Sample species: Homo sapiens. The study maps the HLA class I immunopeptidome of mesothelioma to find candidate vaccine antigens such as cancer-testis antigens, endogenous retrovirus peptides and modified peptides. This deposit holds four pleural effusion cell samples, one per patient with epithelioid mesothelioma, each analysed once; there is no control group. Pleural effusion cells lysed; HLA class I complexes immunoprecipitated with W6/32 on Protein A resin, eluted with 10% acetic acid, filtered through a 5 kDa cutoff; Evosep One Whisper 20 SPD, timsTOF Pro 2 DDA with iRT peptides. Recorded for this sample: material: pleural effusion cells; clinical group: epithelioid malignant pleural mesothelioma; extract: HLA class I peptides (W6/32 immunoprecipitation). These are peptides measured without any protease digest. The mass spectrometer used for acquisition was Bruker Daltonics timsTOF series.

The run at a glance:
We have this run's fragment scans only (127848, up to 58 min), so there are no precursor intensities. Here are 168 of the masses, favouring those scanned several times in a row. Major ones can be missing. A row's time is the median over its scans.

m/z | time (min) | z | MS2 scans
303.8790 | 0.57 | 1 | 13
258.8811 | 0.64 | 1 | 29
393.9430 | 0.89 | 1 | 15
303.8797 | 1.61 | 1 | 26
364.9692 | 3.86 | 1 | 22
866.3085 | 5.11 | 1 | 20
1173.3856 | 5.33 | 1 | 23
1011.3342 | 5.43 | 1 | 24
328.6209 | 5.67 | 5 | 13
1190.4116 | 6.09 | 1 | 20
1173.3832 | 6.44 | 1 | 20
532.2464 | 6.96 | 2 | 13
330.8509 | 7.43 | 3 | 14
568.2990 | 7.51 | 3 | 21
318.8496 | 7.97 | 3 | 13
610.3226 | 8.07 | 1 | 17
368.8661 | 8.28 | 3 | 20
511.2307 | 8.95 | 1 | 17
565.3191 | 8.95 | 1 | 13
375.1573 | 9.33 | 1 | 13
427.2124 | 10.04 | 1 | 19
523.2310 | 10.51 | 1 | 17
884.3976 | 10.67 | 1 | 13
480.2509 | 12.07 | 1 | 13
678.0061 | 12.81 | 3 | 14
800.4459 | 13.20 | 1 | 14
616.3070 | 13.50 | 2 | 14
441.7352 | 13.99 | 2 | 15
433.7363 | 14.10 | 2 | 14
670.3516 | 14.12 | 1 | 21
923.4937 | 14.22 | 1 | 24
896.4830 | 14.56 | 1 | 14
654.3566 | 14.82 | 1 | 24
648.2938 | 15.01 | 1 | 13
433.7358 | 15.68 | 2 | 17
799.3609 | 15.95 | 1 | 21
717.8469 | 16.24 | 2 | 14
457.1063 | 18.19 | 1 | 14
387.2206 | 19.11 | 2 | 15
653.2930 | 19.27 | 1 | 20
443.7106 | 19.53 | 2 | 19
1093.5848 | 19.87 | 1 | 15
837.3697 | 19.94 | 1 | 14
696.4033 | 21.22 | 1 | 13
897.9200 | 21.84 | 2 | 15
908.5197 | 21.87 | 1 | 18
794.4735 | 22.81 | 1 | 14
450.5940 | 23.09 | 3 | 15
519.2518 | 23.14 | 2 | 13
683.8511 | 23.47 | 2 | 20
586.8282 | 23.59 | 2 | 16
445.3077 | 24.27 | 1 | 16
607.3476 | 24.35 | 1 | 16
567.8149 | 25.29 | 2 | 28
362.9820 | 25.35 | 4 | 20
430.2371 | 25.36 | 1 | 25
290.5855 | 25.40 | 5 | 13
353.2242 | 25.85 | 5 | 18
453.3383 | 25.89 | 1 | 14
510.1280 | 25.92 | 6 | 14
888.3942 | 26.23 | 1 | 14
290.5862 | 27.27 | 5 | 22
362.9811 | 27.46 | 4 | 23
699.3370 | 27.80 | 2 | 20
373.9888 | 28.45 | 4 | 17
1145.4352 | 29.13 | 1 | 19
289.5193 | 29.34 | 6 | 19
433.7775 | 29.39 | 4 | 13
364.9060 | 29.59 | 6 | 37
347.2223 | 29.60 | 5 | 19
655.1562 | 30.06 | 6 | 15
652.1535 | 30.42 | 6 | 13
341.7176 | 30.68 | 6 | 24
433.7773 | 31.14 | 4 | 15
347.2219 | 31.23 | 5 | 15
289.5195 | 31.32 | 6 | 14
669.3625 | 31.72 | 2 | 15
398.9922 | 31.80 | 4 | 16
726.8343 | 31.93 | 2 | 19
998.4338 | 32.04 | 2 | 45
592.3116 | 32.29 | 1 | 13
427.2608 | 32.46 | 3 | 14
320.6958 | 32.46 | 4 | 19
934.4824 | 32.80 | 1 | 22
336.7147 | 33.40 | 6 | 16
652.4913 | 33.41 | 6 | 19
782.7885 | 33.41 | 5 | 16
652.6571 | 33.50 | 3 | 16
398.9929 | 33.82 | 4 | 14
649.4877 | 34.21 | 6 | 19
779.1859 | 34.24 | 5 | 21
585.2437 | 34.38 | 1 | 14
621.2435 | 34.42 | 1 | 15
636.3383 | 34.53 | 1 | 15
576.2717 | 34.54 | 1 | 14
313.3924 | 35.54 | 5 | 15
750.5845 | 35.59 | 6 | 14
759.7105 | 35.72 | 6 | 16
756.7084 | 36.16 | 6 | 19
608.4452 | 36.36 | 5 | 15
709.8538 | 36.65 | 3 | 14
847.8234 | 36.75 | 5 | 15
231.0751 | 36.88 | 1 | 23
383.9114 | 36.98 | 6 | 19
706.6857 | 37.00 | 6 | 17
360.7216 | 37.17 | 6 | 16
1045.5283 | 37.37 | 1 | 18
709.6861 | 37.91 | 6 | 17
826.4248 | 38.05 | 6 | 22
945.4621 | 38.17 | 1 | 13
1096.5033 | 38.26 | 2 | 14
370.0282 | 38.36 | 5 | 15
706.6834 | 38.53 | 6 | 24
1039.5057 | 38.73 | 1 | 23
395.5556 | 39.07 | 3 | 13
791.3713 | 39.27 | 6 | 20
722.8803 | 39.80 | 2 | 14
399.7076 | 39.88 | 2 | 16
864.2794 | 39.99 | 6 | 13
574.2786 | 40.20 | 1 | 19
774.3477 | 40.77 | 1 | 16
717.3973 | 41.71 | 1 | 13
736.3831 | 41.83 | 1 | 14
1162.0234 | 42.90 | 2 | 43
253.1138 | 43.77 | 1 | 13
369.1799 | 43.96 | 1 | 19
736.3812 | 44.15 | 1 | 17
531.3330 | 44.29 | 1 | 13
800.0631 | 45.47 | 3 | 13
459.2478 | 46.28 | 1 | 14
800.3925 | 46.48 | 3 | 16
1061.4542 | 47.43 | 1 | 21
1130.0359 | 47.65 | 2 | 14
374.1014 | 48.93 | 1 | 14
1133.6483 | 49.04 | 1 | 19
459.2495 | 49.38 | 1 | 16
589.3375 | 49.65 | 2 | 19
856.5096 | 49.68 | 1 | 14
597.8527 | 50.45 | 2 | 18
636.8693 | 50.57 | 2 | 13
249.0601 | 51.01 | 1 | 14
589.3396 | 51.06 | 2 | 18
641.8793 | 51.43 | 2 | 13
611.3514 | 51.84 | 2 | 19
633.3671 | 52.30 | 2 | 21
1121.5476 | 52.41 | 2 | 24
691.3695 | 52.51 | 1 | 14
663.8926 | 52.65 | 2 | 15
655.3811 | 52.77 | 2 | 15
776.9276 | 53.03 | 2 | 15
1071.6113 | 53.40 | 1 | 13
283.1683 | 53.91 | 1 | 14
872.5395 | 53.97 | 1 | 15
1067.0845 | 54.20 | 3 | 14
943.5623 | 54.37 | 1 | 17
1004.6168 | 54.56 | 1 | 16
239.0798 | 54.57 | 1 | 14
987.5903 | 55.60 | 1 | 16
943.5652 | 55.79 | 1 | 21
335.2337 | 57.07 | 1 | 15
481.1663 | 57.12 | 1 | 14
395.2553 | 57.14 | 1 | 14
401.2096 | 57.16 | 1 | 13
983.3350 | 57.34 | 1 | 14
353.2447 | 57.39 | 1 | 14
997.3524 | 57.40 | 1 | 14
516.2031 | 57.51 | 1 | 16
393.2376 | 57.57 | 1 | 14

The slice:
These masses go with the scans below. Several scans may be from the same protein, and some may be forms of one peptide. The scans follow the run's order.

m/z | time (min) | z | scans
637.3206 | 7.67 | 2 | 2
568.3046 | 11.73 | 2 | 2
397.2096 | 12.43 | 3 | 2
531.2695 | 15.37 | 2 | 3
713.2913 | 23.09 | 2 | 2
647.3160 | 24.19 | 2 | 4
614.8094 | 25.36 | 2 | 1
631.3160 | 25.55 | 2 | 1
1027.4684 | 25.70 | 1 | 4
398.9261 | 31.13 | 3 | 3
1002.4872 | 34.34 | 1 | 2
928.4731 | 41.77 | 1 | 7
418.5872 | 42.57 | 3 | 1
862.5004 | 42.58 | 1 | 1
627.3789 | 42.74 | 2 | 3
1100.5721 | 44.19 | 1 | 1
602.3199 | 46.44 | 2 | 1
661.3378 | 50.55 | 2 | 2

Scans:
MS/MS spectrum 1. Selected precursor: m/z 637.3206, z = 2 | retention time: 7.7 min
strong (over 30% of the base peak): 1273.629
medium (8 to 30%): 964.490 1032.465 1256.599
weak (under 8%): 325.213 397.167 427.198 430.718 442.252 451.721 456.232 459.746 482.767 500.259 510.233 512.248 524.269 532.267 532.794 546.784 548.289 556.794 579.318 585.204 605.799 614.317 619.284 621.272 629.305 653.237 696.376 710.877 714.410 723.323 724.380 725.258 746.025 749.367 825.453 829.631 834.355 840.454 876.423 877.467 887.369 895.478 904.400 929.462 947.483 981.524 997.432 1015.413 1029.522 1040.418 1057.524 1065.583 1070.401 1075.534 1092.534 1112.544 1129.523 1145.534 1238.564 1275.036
Possible peptides:
1) KLQSKEYSQY | high, 99%
Fragment matches: 397.167 = y3, 430.718 = b7-NH3++, 546.784 = b9++, 714.410 = b6, 877.467 = b7, 887.369 = y7-NH3, 904.400 = y7, 947.483 = b8-NH3, 964.490 = b8, 1015.413 = y8-NH3, 1032.465 = y8, 1075.534 = b9-NH3, 1092.534 = b9, 1145.534 = y9, 1273.629 = precursor

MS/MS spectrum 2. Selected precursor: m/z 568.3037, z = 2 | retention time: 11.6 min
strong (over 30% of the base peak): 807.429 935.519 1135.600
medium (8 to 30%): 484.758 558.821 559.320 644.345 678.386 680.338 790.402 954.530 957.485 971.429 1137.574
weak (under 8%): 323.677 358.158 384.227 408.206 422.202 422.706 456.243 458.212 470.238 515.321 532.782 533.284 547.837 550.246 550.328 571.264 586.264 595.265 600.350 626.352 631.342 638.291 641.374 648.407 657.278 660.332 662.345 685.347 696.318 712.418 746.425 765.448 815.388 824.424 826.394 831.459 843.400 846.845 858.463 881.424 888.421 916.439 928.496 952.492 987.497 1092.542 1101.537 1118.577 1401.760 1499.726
Possible peptides:
1) AEKEQVIRY | high, 99%
Fragment matches: 458.212 = b4, 532.782 = y8++, 550.328 = y4, 586.264 = b5, 678.386 = y5, 685.347 = b6, 790.402 = y6-NH3, 807.429 = y6, 935.519 = y7, 954.530 = b8, 1135.600 = precursor

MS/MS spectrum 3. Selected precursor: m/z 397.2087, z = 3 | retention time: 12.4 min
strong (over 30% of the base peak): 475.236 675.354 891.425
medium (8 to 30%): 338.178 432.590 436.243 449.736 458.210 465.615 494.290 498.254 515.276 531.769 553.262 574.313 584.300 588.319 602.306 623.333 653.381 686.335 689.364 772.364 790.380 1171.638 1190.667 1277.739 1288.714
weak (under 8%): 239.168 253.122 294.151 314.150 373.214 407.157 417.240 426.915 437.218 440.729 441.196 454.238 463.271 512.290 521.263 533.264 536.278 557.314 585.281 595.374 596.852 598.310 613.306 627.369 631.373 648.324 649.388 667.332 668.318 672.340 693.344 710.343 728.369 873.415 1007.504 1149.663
Possible peptides:
1) KGLTDSIHRY | fairly high, 90%
Fragment matches: 338.178 = y2, 458.210 = y3-NH3, 475.236 = y3, 498.254 = b5-NH3, 515.276 = b5, 574.313 = a6, 584.300 = b6-H2O, 585.281 = b6-NH3, 588.319 = y4, 602.306 = b6, 675.354 = y5, 772.364 = y6-H2O, 790.380 = y6, 873.415 = y7-H2O, 891.425 = y7

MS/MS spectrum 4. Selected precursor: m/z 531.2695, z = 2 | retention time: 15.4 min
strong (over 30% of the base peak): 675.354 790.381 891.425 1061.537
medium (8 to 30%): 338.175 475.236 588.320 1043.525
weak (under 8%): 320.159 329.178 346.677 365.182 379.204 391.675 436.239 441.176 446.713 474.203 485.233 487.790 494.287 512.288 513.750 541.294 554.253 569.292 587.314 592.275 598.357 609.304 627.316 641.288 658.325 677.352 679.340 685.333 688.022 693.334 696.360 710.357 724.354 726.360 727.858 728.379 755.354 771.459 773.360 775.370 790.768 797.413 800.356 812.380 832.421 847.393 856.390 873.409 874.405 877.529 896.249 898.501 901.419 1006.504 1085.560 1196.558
Compared with scan 3, the neutral mass is about 128.08 Da lighter. Shared peaks include scan 3's y2, y3, y4, y5, y6 and y7.
Possible peptides:
1) GLTDSIHRY | high, 99%
Fragment matches: 329.178 = y5-H2O++, 338.175 = y2, 474.203 = b5, 475.236 = y3, 569.292 = b6-H2O, 587.314 = b6, 588.320 = y4, 658.325 = y5-NH3, 675.354 = y5, 696.360 = a7, 724.354 = b7, 773.360 = y6-NH3, 790.381 = y6, 873.409 = y7-H2O, 874.405 = y7-NH3, 891.425 = y7, 1061.537 = precursor

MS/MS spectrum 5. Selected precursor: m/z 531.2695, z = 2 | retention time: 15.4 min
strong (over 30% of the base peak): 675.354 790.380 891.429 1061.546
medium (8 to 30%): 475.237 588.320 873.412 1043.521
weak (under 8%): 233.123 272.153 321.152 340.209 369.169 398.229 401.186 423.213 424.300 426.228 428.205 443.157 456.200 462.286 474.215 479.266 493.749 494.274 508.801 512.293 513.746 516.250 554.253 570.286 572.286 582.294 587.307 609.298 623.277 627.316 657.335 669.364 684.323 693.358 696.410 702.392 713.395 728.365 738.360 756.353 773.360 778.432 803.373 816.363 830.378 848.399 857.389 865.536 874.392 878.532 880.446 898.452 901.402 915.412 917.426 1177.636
The same precursor as scan 4 and at about the same time. Recurring here: that scan's b5, b6, y3, y4, y5, y6 and y7.
Possible peptides:
1) GLTDSIHRY | high, 99%
Fragment matches: 272.153 = b3, 321.152 = y2-NH3, 369.169 = b4-H2O, 456.200 = b5-H2O, 474.215 = b5, 475.237 = y3, 493.749 = y8-H2O++, 494.274 = internal SIHR, 587.307 = b6, 588.320 = y4, 657.335 = y5-H2O, 675.354 = y5, 773.360 = y6-NH3, 790.380 = y6, 873.412 = y7-H2O, 874.392 = y7-NH3, 880.446 = b8, 891.429 = y7

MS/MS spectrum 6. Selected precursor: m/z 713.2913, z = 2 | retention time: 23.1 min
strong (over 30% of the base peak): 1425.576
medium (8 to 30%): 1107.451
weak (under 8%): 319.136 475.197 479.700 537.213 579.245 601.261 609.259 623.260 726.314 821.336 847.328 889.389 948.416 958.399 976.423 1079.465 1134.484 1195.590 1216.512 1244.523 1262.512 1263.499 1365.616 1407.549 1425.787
Possible peptides:
1) RYGSDFYSMHY | high, 99%
Fragment matches: 319.136 = y2, 479.700 = b8-H2O++, 537.213 = y4, 579.245 = b5, 726.314 = b6, 847.328 = y6, 889.389 = b7, 948.416 = a8, 958.399 = b8-H2O, 976.423 = b8, 1079.465 = a9, 1107.451 = b9, 1216.512 = a10, 1244.523 = b10, 1425.576 = precursor

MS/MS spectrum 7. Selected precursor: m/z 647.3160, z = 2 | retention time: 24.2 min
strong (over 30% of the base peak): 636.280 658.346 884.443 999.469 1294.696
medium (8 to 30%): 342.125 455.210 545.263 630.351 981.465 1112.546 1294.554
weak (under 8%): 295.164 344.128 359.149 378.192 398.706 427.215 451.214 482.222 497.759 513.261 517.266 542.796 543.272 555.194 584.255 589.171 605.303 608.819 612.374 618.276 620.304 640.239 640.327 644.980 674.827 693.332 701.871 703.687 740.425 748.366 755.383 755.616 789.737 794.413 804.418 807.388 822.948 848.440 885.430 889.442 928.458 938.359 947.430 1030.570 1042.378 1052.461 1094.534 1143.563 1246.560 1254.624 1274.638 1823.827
Possible peptides:
1) ATRESIPEDLY | high, 99%
Fragment matches: 295.164 = y2, 342.125 = internal PED, 427.215 = internal ESIP, 455.210 = internal IPED, 517.266 = a5, 545.263 = b5, 618.276 = y5-H2O, 630.351 = a6, 636.280 = y5, 640.327 = b6-H2O, 658.346 = b6, 755.383 = b7, 884.443 = b8, 947.430 = y8-H2O, 981.465 = b9-H2O, 999.469 = b9, 1094.534 = b10-H2O, 1112.546 = b10

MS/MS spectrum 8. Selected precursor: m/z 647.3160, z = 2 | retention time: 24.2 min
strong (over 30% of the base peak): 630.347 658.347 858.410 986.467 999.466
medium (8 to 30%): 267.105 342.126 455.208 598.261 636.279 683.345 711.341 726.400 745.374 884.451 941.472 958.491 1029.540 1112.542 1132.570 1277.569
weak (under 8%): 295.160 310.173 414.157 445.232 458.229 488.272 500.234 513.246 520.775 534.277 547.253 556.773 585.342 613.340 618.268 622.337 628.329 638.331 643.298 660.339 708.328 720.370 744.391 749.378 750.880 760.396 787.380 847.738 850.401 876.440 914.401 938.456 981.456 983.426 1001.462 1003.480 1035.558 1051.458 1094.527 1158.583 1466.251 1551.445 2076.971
Same precursor as scan 7 and at about the same time. Shared peaks include that scan's b6, b8, b9, b10, y2 and y5.
Possible peptides:
1) ATRESIPEDLY | high, 99%
Fragment matches: 295.160 = y2, 342.126 = internal PED, 455.208 = internal IPED, 458.229 = b4, 500.234 = b9++, 556.773 = b10++, 618.268 = y5-H2O, 630.347 = a6, 636.279 = y5, 658.347 = b6, 749.378 = y6, 884.451 = b8, 981.456 = b9-H2O, 999.466 = b9, 1094.527 = b10-H2O, 1112.542 = b10

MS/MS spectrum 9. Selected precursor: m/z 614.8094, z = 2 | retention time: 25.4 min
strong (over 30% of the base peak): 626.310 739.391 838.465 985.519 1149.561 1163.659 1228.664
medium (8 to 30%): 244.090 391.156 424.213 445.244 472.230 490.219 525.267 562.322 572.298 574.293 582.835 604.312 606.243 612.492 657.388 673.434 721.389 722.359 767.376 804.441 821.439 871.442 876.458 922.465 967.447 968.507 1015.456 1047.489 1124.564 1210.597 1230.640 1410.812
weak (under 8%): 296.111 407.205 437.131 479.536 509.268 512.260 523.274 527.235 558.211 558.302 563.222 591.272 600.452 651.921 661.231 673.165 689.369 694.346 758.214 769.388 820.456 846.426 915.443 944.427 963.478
Possible peptides:
1) NEFVLTTKNY | high, 99%
Fragment matches: 244.090 = b2, 391.156 = b3, 424.213 = y3, 490.219 = b4, 525.267 = y4, 626.310 = y5, 721.389 = y6-H2O, 722.359 = y6-NH3, 739.391 = y6, 820.456 = y7-H2O, 821.439 = y7-NH3, 838.465 = y7, 968.507 = y8-NH3, 985.519 = y8

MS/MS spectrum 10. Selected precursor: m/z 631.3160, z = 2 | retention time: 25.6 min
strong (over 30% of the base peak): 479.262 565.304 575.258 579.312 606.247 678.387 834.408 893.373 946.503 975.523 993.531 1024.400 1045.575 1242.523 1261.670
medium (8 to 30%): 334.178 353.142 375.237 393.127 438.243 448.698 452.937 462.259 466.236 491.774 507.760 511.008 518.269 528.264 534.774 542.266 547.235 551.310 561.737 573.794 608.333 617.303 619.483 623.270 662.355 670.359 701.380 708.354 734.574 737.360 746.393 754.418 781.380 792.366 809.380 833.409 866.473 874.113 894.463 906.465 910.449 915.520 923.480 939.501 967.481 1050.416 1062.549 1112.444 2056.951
Possible peptides:
1) SEVISQHLVSY | high, 99%
Fragment matches: 466.236 = internal ISQH, 781.380 = b7, 833.409 = y7, 866.473 = a8, 894.463 = b8, 946.503 = y8, 975.523 = b9-H2O, 993.531 = b9, 1045.575 = y9, 1062.549 = b10-H2O

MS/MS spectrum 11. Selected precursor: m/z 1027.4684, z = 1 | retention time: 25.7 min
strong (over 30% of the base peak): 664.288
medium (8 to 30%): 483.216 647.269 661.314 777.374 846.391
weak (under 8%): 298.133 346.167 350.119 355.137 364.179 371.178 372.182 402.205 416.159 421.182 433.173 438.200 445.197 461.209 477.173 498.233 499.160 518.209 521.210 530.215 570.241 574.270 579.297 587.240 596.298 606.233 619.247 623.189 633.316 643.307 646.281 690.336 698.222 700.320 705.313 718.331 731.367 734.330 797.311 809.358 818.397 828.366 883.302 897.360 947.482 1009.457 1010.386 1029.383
Possible peptides:
1) SYLPEAGQY | high, 99%
Fragment matches: 298.133 = internal PEA, 364.179 = b3, 438.200 = y4, 483.216 = internal PEAGQ, 633.316 = a6, 643.307 = b6-H2O, 646.281 = y6-H2O, 647.269 = y6-NH3, 661.314 = b6, 664.288 = y6, 690.336 = a7, 700.320 = b7-H2O, 718.331 = b7, 777.374 = y7, 818.397 = a8, 828.366 = b8-H2O, 846.391 = b8, 1009.457 = precursor-H2O

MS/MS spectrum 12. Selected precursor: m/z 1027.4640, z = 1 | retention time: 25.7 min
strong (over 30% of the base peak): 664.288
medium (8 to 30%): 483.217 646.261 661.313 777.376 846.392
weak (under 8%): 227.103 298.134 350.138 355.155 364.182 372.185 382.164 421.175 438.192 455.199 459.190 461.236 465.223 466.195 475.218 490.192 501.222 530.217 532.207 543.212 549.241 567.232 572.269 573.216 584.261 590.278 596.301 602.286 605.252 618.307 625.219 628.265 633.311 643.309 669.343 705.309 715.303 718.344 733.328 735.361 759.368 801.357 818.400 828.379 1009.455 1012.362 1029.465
The same precursor as scan 11 and at about the same time. Shared peaks include that scan's b3, b6, b7, b8, y4, y6 and y7.
Possible peptides:
1) SYLPEAGQY | high, 99%
Fragment matches: 227.103 = internal PE, 298.134 = internal PEA, 355.155 = internal PEAG, 364.182 = b3, 421.175 = y4-NH3, 438.192 = y4, 461.236 = b4, 483.217 = internal PEAGQ, 567.232 = y5, 572.269 = b5-H2O, 590.278 = b5, 633.311 = a6, 643.309 = b6-H2O, 661.313 = b6, 664.288 = y6, 718.344 = b7, 759.368 = y7-H2O, 777.376 = y7, 818.400 = a8, 828.379 = b8-H2O, 846.392 = b8, 1009.455 = precursor-H2O

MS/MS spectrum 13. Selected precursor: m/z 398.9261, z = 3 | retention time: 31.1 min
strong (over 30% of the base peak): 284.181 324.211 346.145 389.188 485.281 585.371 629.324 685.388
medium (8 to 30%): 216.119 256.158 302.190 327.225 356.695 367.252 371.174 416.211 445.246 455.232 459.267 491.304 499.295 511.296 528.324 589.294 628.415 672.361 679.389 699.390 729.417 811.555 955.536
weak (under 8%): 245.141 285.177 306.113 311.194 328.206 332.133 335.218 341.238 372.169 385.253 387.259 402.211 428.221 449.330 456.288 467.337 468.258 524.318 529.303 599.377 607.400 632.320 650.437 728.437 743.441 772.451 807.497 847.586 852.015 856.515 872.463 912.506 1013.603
Possible peptides: unidentified

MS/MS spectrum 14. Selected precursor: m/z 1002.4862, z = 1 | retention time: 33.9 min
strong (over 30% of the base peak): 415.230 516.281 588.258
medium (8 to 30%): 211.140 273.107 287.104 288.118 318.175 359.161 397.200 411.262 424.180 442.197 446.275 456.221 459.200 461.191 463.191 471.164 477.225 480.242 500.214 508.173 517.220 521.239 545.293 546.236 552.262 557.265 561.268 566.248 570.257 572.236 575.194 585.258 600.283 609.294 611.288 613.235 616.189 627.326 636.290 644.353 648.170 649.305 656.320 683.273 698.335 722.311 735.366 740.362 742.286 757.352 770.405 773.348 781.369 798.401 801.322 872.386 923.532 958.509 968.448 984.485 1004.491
Possible peptides:
1) SEAAQTPLW | high, 99%
Fragment matches: 288.118 = b3, 318.175 = y2, 359.161 = b4, 415.230 = y3, 516.281 = y4, 570.257 = b6-H2O, 588.258 = b6, 627.326 = y5-NH3, 644.353 = y5, 698.335 = y6-NH3, 770.405 = a8, 781.369 = b8-NH3, 798.401 = b8, 984.485 = precursor-H2O

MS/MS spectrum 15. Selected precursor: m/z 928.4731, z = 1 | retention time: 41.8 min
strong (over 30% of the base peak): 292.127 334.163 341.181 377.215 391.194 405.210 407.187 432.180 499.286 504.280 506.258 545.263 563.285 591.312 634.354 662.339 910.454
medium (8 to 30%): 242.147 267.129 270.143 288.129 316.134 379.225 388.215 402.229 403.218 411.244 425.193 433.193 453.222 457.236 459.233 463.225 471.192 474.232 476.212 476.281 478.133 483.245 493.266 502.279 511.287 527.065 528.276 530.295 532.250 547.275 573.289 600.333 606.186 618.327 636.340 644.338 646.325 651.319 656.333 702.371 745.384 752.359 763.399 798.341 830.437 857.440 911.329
Possible peptides:
1) AYGLVSATF | high, 99%
Fragment matches: 267.129 = y2, 292.127 = b3, 377.215 = a4, 405.210 = b4, 407.187 = y4-H2O, 425.193 = y4, 476.281 = a5, 504.280 = b5, 506.258 = y5-H2O, 573.289 = b6-H2O, 591.312 = b6, 634.354 = a7, 644.338 = b7-H2O, 662.339 = b7, 745.384 = b8-H2O, 763.399 = b8, 857.440 = y8, 910.454 = precursor-H2O

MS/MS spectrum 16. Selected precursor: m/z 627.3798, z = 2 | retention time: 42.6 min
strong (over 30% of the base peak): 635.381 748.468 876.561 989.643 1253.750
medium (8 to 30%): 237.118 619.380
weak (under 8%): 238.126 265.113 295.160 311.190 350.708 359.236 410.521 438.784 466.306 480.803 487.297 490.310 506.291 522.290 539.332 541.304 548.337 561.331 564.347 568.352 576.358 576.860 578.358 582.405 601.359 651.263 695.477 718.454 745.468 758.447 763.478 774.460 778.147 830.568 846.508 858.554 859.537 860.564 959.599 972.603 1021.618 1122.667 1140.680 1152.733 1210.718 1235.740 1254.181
Possible peptides:
1) TYLKIARLYL | high, 99%
Fragment matches: 237.118 = a2, 238.126 = a2 isotope, 265.113 = b2, 295.160 = y2, 438.784 = y7++, 506.291 = b4, 564.347 = y4, 568.352 = y9-NH3++, 576.860 = y9++, 601.359 = b5-H2O, 619.380 = b5, 635.381 = y5, 748.468 = y6, 846.508 = b7, 859.537 = y7-NH3, 876.561 = y7, 959.599 = b8, 972.603 = y8-NH3, 989.643 = y8, 1122.667 = b9, 1152.733 = y9, 1253.750 = precursor

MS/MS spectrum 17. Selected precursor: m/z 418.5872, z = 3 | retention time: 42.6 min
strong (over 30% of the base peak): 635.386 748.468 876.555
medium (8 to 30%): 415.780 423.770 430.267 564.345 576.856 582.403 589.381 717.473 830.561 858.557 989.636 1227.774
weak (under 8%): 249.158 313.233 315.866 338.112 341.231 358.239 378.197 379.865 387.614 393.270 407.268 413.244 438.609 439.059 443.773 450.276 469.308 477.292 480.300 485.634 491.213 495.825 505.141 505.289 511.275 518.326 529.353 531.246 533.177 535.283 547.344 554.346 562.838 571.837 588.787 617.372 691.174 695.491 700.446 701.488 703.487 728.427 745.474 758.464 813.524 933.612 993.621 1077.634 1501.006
Same neutral mass as scan 16, in a different charge state and at about the same time. The peaks in common include that scan's y4, y5, y6, y7, y8 and y9++.
Possible peptides:
1) TYLKIARLYL | high, 99%
Fragment matches: 341.231 = internal IAR, 378.197 = b3, 423.770 = b7++, 430.267 = y7-NH3++, 480.300 = b8++, 518.326 = internal YLKI, 564.345 = y4, 576.856 = y9++, 635.386 = y5, 748.468 = y6, 876.555 = y7, 989.636 = y8

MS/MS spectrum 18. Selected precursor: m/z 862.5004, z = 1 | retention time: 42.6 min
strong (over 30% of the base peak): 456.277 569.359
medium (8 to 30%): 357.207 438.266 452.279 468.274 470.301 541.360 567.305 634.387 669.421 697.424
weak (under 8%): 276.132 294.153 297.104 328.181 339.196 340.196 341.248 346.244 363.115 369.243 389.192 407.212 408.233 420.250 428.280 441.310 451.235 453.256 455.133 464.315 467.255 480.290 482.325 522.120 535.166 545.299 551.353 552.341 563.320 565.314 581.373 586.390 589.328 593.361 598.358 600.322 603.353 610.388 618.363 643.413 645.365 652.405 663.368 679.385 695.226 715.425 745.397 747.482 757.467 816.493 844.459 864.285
Possible peptides:
1) DLKVLQF | fairly high, 90%
Fragment matches: 276.132 = y2-H2O, 294.153 = y2, 341.248 = internal LKV, 357.207 = b3, 407.212 = y3, 428.280 = a4, 438.266 = b4-H2O, 456.277 = b4, 541.360 = a5, 551.353 = b5-H2O, 552.341 = b5-NH3, 569.359 = b5, 634.387 = y5, 669.421 = a6, 679.385 = b6-H2O, 697.424 = b6, 747.482 = y6, 844.459 = precursor-H2O

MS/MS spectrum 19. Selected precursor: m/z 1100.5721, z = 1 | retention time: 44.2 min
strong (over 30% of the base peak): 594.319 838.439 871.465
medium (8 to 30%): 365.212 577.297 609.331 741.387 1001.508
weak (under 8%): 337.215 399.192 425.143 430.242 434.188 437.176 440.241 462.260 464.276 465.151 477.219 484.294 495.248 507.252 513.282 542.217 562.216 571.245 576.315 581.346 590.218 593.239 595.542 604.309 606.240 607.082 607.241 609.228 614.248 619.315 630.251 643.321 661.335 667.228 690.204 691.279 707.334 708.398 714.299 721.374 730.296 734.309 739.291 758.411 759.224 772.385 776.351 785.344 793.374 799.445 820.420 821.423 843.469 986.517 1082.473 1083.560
Possible peptides:
1) VYPFPGPIPN | high, 99%
Fragment matches: 365.212 = internal PGPI, 440.241 = y4, 507.252 = b4, 576.315 = a5, 577.297 = y6-NH3, 594.319 = y6, 604.309 = b5, 609.331 = internal PFPGPI, 643.321 = b6-H2O, 661.335 = b6, 741.387 = y7, 821.423 = y8-NH3, 838.439 = y8, 843.469 = a8, 871.465 = b8, 1001.508 = y9, 1083.560 = precursor-NH3

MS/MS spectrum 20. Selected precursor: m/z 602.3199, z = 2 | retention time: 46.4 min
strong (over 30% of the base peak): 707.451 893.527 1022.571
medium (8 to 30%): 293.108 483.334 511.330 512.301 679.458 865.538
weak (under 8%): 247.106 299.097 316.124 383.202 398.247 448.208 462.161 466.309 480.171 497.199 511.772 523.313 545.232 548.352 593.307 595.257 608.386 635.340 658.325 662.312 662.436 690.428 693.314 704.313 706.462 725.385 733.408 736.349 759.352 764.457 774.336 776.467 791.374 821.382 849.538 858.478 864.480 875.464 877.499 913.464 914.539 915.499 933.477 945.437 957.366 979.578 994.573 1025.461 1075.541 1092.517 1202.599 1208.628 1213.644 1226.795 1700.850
Possible peptides:
1) RLQLPVWEY | high, 99%
Fragment matches: 293.108 = y2-H2O, 316.124 = internal WE, 383.202 = internal PVW, 398.247 = b3, 483.334 = a4, 497.199 = y3, 511.330 = b4, 608.386 = b5, 679.458 = a6, 690.428 = b6-NH3, 693.314 = y5, 707.451 = b6, 865.538 = a7, 893.527 = b7, 994.573 = a8, 1022.571 = b8
Likely co-fragmented peptide: IFWTLPHEY, charge 2, m/z 603.30; its peaks: 545.232 = y4, 759.352 = y6, 945.437 = y7, 1092.517 = y8

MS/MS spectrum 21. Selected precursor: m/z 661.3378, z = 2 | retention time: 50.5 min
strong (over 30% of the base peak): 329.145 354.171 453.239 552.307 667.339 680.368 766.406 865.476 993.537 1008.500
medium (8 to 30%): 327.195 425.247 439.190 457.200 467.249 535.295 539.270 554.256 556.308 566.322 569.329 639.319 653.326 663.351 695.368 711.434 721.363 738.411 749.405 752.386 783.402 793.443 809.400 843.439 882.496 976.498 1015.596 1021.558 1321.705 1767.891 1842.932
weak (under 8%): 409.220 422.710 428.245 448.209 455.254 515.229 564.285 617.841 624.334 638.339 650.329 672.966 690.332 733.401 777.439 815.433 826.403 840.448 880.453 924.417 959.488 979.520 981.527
Possible peptides:
1) AELPQQVVQYF | high, 99%
Fragment matches: 329.145 = y2, 354.171 = internal PQQ, 439.190 = y3-H2O, 453.239 = internal PQQV, 455.254 = internal QQVV, 457.200 = y3, 539.270 = b5, 552.307 = internal PQQVV, 650.329 = b6-NH3, 667.339 = b6, 680.368 = internal PQQVVQ, 738.411 = a7, 766.406 = b7, 783.402 = y6, 865.476 = b8, 976.498 = b9-NH3, 993.537 = b9, 1008.500 = y8

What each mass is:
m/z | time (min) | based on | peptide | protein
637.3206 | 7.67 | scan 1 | KLQSKEYSQY | DHX15
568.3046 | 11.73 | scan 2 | AEKEQVIRY | LZTS2
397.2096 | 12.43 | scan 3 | KGLTDSIHRY | CD53
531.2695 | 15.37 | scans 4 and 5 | GLTDSIHRY | CD53
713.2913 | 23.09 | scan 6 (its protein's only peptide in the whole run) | RYGSDFYSMHY | AMZ2 (rests on one peptide)
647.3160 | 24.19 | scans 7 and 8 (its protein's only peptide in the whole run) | ATRESIPEDLY | HLCS (rests on one peptide)
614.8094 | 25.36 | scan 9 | NEFVLTTKNY | DHX15
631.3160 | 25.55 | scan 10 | SEVISQHLVSY | TPR
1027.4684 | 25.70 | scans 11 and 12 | SYLPEAGQY | MFSD14A (or a close relative)
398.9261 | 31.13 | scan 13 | unknown | -
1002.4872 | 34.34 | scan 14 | SEAAQTPLW | PRAM1
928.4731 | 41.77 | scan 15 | AYGLVSATF | MFSD14A
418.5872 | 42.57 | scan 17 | TYLKIARLYL | COPS4
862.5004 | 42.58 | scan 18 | DLKVLQF | -
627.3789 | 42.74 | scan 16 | TYLKIARLYL | COPS4
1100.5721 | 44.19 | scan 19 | VYPFPGPIPN | CSN2 of Bos taurus, a contaminant
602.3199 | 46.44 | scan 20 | RLQLPVWEY | DHX15
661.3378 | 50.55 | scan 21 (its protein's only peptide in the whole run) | AELPQQVVQYF | CPNE2 (rests on one peptide)

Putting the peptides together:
- Scans 1, 9 and 20: 3 peptides of ATP-dependent RNA helicase DHX15 (DHX15, O43143). These scans cover residues 134-142, 737-746 and 786-795 of its 795 residues.
- Scans 3, 4 and 5: 2 peptides of Leukocyte surface antigen CD53 (CD53, P19397). These scans cover residues 116-125 of its 219 residues.
- Scans 11, 12 and 15: 2 peptides of Hippocampus abundant transcript 1 protein (MFSD14A, Q96MC6). These scans cover residues 159-167 and 256-264 of its 490 residues. 1 of the peptides could also come from a close relative.